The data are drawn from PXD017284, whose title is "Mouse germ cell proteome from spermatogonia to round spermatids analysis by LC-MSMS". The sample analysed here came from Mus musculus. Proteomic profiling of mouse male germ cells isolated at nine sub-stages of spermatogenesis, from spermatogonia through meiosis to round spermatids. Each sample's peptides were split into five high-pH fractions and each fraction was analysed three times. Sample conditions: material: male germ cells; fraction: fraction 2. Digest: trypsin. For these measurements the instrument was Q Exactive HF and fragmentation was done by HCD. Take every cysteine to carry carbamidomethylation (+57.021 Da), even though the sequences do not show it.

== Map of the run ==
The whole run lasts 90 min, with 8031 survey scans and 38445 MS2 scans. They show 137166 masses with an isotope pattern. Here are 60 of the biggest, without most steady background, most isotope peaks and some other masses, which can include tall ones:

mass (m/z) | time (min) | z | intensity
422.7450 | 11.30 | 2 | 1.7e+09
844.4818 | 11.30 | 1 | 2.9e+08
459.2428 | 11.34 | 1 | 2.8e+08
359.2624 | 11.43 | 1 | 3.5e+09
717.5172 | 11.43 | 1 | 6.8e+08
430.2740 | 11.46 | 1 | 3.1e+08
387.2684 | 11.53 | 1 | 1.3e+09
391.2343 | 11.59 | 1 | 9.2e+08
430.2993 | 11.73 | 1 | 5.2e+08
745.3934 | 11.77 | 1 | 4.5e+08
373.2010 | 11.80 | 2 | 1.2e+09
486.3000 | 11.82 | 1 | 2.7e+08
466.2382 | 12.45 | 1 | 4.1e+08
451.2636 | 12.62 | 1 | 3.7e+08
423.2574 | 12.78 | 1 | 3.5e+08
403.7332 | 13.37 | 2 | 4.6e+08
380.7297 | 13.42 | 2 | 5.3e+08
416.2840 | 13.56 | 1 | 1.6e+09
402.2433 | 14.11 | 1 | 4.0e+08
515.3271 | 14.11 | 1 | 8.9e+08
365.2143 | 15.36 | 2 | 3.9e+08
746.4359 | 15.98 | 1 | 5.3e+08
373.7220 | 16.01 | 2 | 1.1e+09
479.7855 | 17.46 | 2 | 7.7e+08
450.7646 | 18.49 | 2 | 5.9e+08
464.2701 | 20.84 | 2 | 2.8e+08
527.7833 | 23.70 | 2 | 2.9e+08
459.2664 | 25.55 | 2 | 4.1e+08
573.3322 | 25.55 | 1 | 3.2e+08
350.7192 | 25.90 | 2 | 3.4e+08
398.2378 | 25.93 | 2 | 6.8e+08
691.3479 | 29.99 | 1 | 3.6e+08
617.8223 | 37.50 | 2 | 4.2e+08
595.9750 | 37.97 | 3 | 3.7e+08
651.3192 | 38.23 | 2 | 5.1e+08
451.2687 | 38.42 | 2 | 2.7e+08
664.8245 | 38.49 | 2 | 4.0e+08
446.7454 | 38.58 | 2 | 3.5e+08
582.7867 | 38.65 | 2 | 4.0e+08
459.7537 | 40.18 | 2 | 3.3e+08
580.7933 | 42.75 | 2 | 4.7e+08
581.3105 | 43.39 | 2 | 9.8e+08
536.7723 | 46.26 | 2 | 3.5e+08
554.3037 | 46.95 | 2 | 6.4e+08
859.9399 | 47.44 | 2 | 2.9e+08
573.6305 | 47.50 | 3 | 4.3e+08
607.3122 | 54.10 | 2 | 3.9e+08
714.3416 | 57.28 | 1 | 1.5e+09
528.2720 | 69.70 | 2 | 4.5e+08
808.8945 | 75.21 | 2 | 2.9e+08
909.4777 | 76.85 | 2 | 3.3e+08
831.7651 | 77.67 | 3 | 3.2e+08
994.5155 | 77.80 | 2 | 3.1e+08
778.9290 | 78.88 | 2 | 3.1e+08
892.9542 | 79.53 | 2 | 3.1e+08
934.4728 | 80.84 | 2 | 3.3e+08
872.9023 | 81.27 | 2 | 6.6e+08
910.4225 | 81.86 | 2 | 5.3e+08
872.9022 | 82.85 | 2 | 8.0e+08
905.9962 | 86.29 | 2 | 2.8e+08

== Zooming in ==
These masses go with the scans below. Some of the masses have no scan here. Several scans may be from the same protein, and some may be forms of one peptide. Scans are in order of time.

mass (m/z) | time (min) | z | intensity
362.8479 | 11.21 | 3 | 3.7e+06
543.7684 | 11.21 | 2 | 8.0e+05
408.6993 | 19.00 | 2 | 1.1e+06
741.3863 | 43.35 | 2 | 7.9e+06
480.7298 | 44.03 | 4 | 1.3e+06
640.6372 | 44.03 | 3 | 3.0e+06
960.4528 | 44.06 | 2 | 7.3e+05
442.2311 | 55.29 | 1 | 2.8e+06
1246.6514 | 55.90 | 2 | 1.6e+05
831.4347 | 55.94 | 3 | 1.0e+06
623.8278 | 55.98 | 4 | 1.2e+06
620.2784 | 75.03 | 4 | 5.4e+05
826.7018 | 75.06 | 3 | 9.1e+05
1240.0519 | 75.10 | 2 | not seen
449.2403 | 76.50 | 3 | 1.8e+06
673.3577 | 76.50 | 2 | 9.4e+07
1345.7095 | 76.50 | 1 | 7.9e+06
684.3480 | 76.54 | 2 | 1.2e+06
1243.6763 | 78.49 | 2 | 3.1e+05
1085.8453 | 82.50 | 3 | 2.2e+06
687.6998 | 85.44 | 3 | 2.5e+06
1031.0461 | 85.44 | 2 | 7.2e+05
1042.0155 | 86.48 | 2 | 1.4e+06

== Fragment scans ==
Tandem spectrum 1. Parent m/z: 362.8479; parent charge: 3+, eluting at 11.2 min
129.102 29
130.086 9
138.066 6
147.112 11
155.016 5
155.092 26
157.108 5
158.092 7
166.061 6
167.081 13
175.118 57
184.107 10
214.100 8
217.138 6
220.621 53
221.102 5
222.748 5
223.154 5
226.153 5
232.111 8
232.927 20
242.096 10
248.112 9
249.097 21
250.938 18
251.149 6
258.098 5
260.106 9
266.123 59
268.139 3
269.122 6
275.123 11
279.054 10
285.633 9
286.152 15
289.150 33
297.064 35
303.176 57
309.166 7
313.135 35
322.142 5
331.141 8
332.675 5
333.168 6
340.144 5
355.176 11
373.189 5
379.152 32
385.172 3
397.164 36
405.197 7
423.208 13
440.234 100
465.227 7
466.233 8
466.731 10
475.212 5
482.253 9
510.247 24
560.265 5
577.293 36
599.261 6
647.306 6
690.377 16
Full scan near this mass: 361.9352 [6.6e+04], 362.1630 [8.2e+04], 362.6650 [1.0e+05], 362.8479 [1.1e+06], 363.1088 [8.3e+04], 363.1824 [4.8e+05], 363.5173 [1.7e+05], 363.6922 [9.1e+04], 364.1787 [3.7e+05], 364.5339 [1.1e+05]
Rank 1: HQMIHHQR (confidence 99%)
Source protein: YLP motif-containing protein 1 (Ylpm1, Q9R0I7)
Assigned peaks:
157.11 → y1-H2O
158.09 → y1-NH3
175.12 → y1
220.62 → y3(2+)
223.15 → int(IH-CO)
232.11 → int(QM-CO)
248.11 → b2-H2O
249.10 → b2-NH3
251.15 → int(IH)
260.11 → int(QM)
266.12 → b2
275.12 → int(HH)
286.15 → y2-NH3
289.15 → y4(2+)
303.18 → y2
373.19 → int(QMI)
379.15 → b3-H2O
397.16 → b3
423.21 → y3-NH3
440.23 → y3
466.73 → y7-NH3(2+)
482.25 → a4
510.25 → b4
560.27 → y4-NH3
577.29 → y4
647.31 → b5
690.38 → y5

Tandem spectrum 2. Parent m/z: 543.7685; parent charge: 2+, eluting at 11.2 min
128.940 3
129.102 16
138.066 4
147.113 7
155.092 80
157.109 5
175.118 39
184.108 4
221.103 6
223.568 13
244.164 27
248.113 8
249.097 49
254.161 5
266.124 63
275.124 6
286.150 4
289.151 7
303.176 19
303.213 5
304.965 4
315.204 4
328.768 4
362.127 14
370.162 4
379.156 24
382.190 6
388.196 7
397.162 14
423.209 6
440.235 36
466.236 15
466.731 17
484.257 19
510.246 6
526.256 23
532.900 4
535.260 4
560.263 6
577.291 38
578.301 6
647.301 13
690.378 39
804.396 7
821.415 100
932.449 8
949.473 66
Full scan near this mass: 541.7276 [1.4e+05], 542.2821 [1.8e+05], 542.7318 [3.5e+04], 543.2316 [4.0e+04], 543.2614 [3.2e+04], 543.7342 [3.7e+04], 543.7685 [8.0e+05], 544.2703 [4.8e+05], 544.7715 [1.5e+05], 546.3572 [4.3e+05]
Same neutral mass as scan 1, in a different charge state and at about the same time. The peaks in common include scan 1's b4, b5, y1, y2, y3, y4, y4(2+) and y5.
Rank 1: HQMIHHQR (confidence 99%)
Source protein: YLP motif-containing protein 1 (Ylpm1, Q9R0I7)
Assigned peaks:
157.11 → y1-H2O
175.12 → y1
248.11 → b2-H2O
249.10 → b2-NH3
266.12 → b2
275.12 → int(HH)
286.15 → y2-NH3
289.15 → y4(2+)
303.18 → y2
379.16 → b3-H2O
382.19 → int(MIH)
397.16 → b3
423.21 → y3-NH3
440.24 → y3
466.73 → y7-NH3(2+)
510.25 → b4
535.26 → p-NH3(2+)
560.26 → y4-NH3
577.29 → y4
647.30 → b5
690.38 → y5
804.40 → y6-NH3
821.42 → y6
932.45 → y7-NH3
949.47 → y7

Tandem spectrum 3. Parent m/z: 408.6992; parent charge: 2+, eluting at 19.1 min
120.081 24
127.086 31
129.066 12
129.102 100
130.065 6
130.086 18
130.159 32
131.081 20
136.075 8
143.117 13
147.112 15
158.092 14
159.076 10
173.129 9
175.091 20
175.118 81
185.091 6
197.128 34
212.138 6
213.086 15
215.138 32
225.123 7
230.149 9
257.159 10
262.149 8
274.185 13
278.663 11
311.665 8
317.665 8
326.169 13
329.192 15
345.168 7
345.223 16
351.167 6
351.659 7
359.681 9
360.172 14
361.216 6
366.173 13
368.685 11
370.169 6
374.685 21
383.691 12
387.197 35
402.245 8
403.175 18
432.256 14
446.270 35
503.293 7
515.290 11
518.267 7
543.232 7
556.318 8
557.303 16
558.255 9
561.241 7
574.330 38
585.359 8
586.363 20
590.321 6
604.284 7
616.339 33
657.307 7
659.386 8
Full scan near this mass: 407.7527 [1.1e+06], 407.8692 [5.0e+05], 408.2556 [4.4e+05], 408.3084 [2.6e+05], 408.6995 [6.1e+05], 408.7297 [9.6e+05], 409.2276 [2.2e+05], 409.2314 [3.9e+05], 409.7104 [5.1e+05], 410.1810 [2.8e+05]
Rank 1: KDHSSSR (confidence 75%)
Source protein: YLP motif-containing protein 1 (Ylpm1, Q9R0I7) (or a close relative), if the peptide is right
Assigned peaks:
158.09 → y1-NH3
175.12 → y1
262.15 → y2

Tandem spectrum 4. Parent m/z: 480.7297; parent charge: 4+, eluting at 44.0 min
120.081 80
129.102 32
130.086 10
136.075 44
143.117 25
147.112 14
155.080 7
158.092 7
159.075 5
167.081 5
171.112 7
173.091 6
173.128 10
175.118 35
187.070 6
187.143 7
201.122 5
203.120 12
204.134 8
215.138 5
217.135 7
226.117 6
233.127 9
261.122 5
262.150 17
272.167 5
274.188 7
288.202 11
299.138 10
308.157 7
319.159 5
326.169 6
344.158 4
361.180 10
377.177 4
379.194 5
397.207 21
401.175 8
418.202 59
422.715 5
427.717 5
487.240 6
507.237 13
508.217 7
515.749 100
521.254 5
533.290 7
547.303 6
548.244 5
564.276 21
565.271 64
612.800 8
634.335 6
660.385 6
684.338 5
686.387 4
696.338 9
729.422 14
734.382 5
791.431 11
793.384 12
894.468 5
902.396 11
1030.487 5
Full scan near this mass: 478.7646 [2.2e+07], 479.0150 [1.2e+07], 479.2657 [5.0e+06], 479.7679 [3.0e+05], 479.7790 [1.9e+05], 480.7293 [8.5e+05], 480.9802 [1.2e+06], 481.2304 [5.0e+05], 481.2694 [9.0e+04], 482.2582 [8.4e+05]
Rank 1: KSDRPPYEGPPMFGGER (confidence 99%)
Source protein: YLP motif-containing protein 1 (Ylpm1, Q9R0I7)
Assigned peaks:
120.08 → F immonium
136.08 → Y immonium
155.08 → int(GP)
158.09 → y1-NH3
159.08 → int(EG-CO)
175.12 → y1
187.07 → int(EG)
233.13 → int(PY-CO)
261.12 → int(PY)
344.16 → y3-NH3
361.18 → y3
401.18 → y4-NH3
418.20 → y4
422.72 → b7(2+)
487.24 → b8(2+)
507.24 → b9-NH3(2+)
515.75 → b9(2+)
548.24 → y5-NH3
564.28 → b10(2+)
565.27 → y5
612.80 → b11(2+)
1030.49 → b9

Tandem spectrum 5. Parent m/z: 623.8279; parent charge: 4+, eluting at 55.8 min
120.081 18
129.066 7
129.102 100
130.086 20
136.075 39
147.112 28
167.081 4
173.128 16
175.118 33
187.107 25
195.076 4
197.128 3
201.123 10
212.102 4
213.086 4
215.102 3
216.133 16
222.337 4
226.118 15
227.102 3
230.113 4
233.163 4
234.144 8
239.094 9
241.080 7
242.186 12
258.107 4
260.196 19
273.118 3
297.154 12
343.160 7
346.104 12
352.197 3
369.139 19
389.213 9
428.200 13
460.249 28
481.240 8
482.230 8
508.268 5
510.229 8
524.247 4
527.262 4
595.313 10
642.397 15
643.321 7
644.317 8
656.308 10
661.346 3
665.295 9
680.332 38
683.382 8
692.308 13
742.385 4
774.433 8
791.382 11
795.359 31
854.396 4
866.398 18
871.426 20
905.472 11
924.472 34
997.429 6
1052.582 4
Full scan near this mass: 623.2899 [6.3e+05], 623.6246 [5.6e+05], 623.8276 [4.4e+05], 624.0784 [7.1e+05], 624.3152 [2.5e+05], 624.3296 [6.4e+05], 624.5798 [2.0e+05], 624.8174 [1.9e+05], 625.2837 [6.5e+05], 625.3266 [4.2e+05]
Rank 1: QEQLKEDQQTVLKPQFYEIK (confidence 90%)
Source protein: Nucleolar protein 10 (Nol10, Q5RJG1)
Assigned peaks:
120.08 → F immonium
129.10 → y1-H2O
130.09 → y1-NH3
136.08 → Y immonium
147.11 → y1
230.11 → a2
241.08 → b2-NH3
242.19 → y2-H2O
258.11 → b2
260.20 → y2
369.14 → b3-NH3
481.24 → b4-H2O
482.23 → b4-NH3
683.38 → y11(2+)
854.40 → b7-NH3
871.43 → b7
924.47 → y7
1052.58 → y8

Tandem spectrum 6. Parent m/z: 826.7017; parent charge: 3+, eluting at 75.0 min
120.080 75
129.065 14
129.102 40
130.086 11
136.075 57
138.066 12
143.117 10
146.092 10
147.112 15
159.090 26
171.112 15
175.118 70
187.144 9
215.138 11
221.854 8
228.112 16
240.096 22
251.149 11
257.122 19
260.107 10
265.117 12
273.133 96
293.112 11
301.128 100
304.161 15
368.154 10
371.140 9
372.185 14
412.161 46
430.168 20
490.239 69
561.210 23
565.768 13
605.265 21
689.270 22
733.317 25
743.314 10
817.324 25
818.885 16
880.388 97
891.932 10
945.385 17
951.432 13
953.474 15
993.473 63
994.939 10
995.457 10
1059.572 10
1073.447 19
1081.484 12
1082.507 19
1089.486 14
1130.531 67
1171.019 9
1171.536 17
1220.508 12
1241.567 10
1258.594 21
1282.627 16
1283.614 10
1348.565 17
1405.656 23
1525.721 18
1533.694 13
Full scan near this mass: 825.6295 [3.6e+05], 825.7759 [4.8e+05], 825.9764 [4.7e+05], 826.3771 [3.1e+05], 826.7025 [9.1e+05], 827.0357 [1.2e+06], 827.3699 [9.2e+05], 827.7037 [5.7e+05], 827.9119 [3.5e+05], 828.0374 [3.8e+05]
Rank 1: HYEMQQQQFQHLFQDWER (confidence 99%)
Source protein: YLP motif-containing protein 1 (Ylpm1, Q9R0I7)
Assigned peaks:
120.08 → F immonium
136.08 → Y immonium
159.09 → W immonium
175.12 → y1
251.15 → int(HL)
257.12 → int(QQ)
260.11 → int(MQ)
265.12 → int(YE-CO)
273.13 → a2
293.11 → int(YE)
301.13 → b2
304.16 → y2
412.16 → b3-H2O
430.17 → b3
490.24 → y3
561.21 → b4
565.77 → y8(2+)
605.27 → y4
689.27 → b5
733.32 → y5
743.31 → b11(2+)
817.32 → b6
880.39 → y6
945.39 → b7
993.47 → y7
994.94 → b15(2+)
1073.45 → b8
1089.49 → y16(2+)
1130.53 → y8
1171.02 → y17(2+)
1220.51 → b9
1241.57 → y9-NH3
1258.59 → y9
1348.57 → b10
1405.66 → y10
Likely interfering peptide: KGADSLENFLFQER [z=2] - b4 372.19, y7 953.47, y10 1282.63, y13 1525.72

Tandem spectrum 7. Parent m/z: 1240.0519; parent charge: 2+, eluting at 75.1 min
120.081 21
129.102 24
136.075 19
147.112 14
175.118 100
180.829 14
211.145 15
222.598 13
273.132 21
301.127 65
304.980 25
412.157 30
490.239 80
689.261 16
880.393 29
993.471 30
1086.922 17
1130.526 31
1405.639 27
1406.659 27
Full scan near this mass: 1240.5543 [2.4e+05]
Rank 1: HYEMQQQQFQHLFQDWER isolated at M+1 (confidence 90%)
Source protein: YLP motif-containing protein 1 (Ylpm1, Q9R0I7)
Assigned peaks:
120.08 → F immonium
136.08 → Y immonium
175.12 → y1
273.13 → a2
301.13 → b2
412.16 → b3-H2O
490.24 → y3
689.26 → b5
880.39 → y6
993.47 → y7
1130.53 → y8
1405.64 → y10

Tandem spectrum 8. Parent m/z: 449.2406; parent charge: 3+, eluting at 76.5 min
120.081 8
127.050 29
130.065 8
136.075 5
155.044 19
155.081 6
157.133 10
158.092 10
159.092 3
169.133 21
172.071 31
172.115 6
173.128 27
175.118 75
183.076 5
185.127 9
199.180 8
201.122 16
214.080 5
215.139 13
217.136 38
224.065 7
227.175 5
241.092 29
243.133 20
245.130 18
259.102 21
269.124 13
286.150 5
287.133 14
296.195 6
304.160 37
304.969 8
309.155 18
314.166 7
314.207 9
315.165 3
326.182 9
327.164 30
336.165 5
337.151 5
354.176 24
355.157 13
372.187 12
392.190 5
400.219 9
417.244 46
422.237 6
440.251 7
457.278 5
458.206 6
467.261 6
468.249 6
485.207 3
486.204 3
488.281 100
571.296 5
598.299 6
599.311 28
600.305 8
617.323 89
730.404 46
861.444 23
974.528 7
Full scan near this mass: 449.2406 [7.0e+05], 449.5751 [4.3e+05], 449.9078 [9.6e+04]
Rank 1: GNSIIMLEALER (confidence 99%)
Source protein: Small nuclear ribonucleoprotein G (Snrpg, P62309)
Assigned peaks:
155.04 → b2-NH3
157.13 → int(AL-CO)
158.09 → y1-NH3
172.07 → b2
173.13 → int(SI-CO)
175.12 → y1
185.13 → int(AL)
199.18 → int(II-CO)
201.12 → int(SI)
215.14 → int(LE-CO)
217.14 → int(IM-CO)
227.18 → int(II)
241.09 → b3-H2O
243.13 → int(LE)
245.13 → int(IM)
259.10 → b3
286.15 → y2-H2O
287.13 → y2-NH3
296.20 → int(SII-H2O)
304.16 → y2
314.21 → int(SII)
315.17 → int(NSI)
354.18 → b4-H2O
355.16 → b4-NH3
372.19 → b4
400.22 → y3-NH3
417.24 → y3
467.26 → b5-H2O
468.25 → b5-NH3
488.28 → y4
598.30 → b6-H2O
599.31 → y5-H2O
617.32 → y5
730.40 → y6
861.44 → y7
974.53 → y8

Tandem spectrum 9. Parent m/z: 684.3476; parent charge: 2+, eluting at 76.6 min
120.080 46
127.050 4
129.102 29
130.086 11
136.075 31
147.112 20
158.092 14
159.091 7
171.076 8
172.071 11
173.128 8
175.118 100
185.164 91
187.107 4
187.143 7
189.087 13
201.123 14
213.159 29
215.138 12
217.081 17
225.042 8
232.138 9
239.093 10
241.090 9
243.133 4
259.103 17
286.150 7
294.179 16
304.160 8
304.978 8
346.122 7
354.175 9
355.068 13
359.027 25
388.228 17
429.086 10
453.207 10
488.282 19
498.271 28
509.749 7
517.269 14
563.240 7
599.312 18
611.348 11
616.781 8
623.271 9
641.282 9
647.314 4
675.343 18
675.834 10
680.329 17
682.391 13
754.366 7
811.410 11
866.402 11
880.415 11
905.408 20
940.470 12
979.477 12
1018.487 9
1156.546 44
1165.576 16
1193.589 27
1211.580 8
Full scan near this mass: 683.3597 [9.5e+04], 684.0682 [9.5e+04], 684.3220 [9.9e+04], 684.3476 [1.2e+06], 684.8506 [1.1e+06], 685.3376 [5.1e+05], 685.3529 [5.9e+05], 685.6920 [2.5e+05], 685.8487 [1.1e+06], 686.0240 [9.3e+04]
Rank 1: GNSIIMLEALER, carrying a sodium ion in place of a proton (+21.982 Da) at an undetermined site (confidence 40%)
Source protein: Small nuclear ribonucleoprotein G (Snrpg, P62309), if the peptide is right
Assigned peaks:
158.09 → y1-NH3
172.07 → b2
175.12 → y1
241.09 → b3-H2O
259.10 → b3
286.15 → y2-H2O
304.16 → y2
354.18 → b4-H2O
488.28 → y4
675.34 → p-H2O(2+)
675.83 → p-NH3(2+)
866.40 → y7-NH3
880.42 → b8
979.48 → y8-NH3
1193.59 → b11

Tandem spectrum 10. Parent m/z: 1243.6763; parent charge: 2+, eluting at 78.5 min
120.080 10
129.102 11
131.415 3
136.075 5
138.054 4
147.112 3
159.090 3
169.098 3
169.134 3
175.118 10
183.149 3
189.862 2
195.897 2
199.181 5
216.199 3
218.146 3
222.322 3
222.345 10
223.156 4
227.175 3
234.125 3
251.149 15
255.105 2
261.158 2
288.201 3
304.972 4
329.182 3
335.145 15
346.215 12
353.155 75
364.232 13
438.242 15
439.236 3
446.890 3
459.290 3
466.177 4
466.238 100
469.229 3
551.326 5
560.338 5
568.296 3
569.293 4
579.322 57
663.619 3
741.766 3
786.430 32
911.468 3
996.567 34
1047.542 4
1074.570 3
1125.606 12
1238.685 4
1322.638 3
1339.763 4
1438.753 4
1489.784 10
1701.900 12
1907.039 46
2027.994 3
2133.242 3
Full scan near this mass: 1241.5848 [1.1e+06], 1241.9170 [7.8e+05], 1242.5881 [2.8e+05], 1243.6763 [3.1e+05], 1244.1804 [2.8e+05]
Rank 1: SQHIIPLEEVTLEPLPETLQAK isolated at M+1 (confidence 99%)
Source protein: Pleckstrin homology domain-containing family F member 1 (Plekhf1, Q3TB82)
Assigned peaks:
129.10 → y1-H2O
147.11 → y1
199.18 → int(II-CO)
218.15 → y2
223.16 → int(HI-CO)
227.18 → int(II)
251.15 → int(HI)
329.18 → y3-NH3
335.15 → b3-H2O
353.16 → b3
364.23 → int(HII)
438.24 → a4
459.29 → y4
466.24 → b4
469.23 → int(PLEE)
551.33 → a5
560.34 → y5
568.30 → int(PLEEV)
569.29 → int(PETLQ)
579.32 → b5
786.43 → y7
996.57 → y9
1047.54 → b9
1125.61 → y10
1238.69 → y11
1489.78 → b13
1907.04 → y17

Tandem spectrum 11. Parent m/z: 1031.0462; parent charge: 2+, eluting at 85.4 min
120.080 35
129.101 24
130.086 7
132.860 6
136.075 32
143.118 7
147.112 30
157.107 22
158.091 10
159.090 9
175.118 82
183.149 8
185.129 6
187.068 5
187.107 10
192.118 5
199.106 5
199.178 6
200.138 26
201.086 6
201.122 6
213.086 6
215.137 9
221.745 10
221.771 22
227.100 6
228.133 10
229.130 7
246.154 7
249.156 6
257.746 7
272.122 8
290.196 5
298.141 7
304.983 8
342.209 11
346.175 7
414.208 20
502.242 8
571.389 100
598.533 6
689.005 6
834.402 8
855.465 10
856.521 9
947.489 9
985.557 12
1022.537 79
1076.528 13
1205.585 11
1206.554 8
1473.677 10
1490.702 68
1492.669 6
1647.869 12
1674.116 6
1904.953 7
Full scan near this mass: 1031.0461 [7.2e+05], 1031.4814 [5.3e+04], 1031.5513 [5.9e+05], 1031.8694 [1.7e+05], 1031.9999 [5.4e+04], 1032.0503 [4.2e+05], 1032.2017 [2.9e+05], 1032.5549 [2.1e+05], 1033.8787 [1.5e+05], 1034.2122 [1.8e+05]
Rank 1: RQESGYLIEEIGDVLLAR (confidence 90%)
Source protein: Rho guanine nucleotide exchange factor 1 (Arhgef1, Q61210)
Assigned peaks:
136.08 → Y immonium
157.11 → y1-H2O
158.09 → y1-NH3
175.12 → y1
185.13 → int(LA)
229.13 → y2-NH3
246.15 → y2
272.12 → int(GDV)
342.21 → y3-NH3
414.21 → b3
571.39 → y5
834.40 → b7
856.52 → y8
947.49 → b8
985.56 → y9
1022.54 → p-NH3(2+)
1076.53 → b9
1205.59 → b10
1473.68 → b13-NH3
1490.70 → b13
1647.87 → y15

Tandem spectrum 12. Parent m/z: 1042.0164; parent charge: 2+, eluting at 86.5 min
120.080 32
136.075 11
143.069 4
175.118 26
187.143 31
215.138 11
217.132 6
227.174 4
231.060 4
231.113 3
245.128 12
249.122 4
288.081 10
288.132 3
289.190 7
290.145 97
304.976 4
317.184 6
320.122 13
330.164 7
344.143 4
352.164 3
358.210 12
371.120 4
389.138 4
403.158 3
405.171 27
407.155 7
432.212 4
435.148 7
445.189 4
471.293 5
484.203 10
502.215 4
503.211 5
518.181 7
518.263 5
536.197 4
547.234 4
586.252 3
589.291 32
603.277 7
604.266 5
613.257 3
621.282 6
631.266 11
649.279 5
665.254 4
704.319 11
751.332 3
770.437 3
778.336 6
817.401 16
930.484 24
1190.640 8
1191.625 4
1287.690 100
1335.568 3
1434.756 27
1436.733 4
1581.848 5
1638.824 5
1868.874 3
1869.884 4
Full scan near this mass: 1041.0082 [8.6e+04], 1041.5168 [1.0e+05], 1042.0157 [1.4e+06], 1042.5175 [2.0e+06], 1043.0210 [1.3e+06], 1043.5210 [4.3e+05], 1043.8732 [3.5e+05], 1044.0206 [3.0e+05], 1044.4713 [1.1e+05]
Rank 1: TLDDGFFPFIILDAIN[Deamidated]DR (confidence 99%)
Source protein: YLP motif-containing protein 1 (Ylpm1, Q9R0I7)
Assigned peaks:
120.08 → F immonium
175.12 → y1
187.14 → a2
215.14 → b2
217.13 → int(FP-CO)
227.17 → int(II)
231.06 → int(DD)
245.13 → int(FP)
288.08 → int(DDG)
290.15 → y2
320.12 → int(DGF)
330.16 → b3
344.14 → int(LDD)
352.16 → int(GFF)
358.21 → int(PFI)
405.17 → y3
435.15 → int(DDGF)
445.19 → b4
471.29 → int(PFII)
484.20 → b5-H2O
502.22 → b5
589.29 → y5
621.28 → a6
631.27 → b6-H2O
649.28 → b6
704.32 → y6
778.34 → b7-H2O
817.40 → y7
930.48 → y8
1190.64 → y10
1287.69 → y11
1434.76 → y12

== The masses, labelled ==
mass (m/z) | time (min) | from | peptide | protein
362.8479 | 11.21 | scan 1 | HQMIHHQR | Ylpm1
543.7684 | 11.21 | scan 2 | HQMIHHQR | Ylpm1
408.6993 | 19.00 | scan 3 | KDHSSSR (uncertain) | Ylpm1 (or a close relative), if the peptide is right
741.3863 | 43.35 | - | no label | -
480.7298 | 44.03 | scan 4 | KSDRPPYEGPPMFGGER | Ylpm1
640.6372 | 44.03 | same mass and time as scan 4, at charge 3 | KSDRPPYEGPPMFGGER | Ylpm1
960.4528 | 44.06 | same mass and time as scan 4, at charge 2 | KSDRPPYEGPPMFGGER | Ylpm1
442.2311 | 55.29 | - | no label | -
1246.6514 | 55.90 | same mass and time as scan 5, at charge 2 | QEQLKEDQQTVLKPQFYEIK | Nol10
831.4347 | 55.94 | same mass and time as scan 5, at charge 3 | QEQLKEDQQTVLKPQFYEIK | Nol10
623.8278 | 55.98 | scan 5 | QEQLKEDQQTVLKPQFYEIK | Nol10
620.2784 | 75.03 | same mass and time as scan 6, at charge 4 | HYEMQQQQFQHLFQDWER | Ylpm1
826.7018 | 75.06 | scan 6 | HYEMQQQQFQHLFQDWER | Ylpm1
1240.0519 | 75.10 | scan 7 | HYEMQQQQFQHLFQDWER isolated at M+1 | Ylpm1
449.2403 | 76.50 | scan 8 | GNSIIMLEALER | Snrpg
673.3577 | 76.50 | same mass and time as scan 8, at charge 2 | GNSIIMLEALER | Snrpg
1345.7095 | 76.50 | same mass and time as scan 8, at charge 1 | GNSIIMLEALER | Snrpg
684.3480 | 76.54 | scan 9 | GNSIIMLEALER with a sodium ion in place of a proton (+21.982 Da); the site is not settled (only a guess) | Snrpg, if the peptide is right
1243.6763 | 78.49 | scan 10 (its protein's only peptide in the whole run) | SQHIIPLEEVTLEPLPETLQAK isolated at M+1 | Plekhf1 (rests on one peptide)
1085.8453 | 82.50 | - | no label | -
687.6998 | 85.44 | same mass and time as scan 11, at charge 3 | RQESGYLIEEIGDVLLAR | Arhgef1
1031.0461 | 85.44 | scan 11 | RQESGYLIEEIGDVLLAR | Arhgef1
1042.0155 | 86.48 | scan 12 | TLDDGFFPFIILDAIN[Deamidated]DR | Ylpm1

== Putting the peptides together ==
- Scans 1, 2, 4, 6, 7 and 12: 4 peptides of YLP motif-containing protein 1 (Ylpm1, Q9R0I7). These scans cover residues 126-133, 404-421, 1009-1025 and 1160-1177 of its 1386 residues. Scan 3 may belong here too.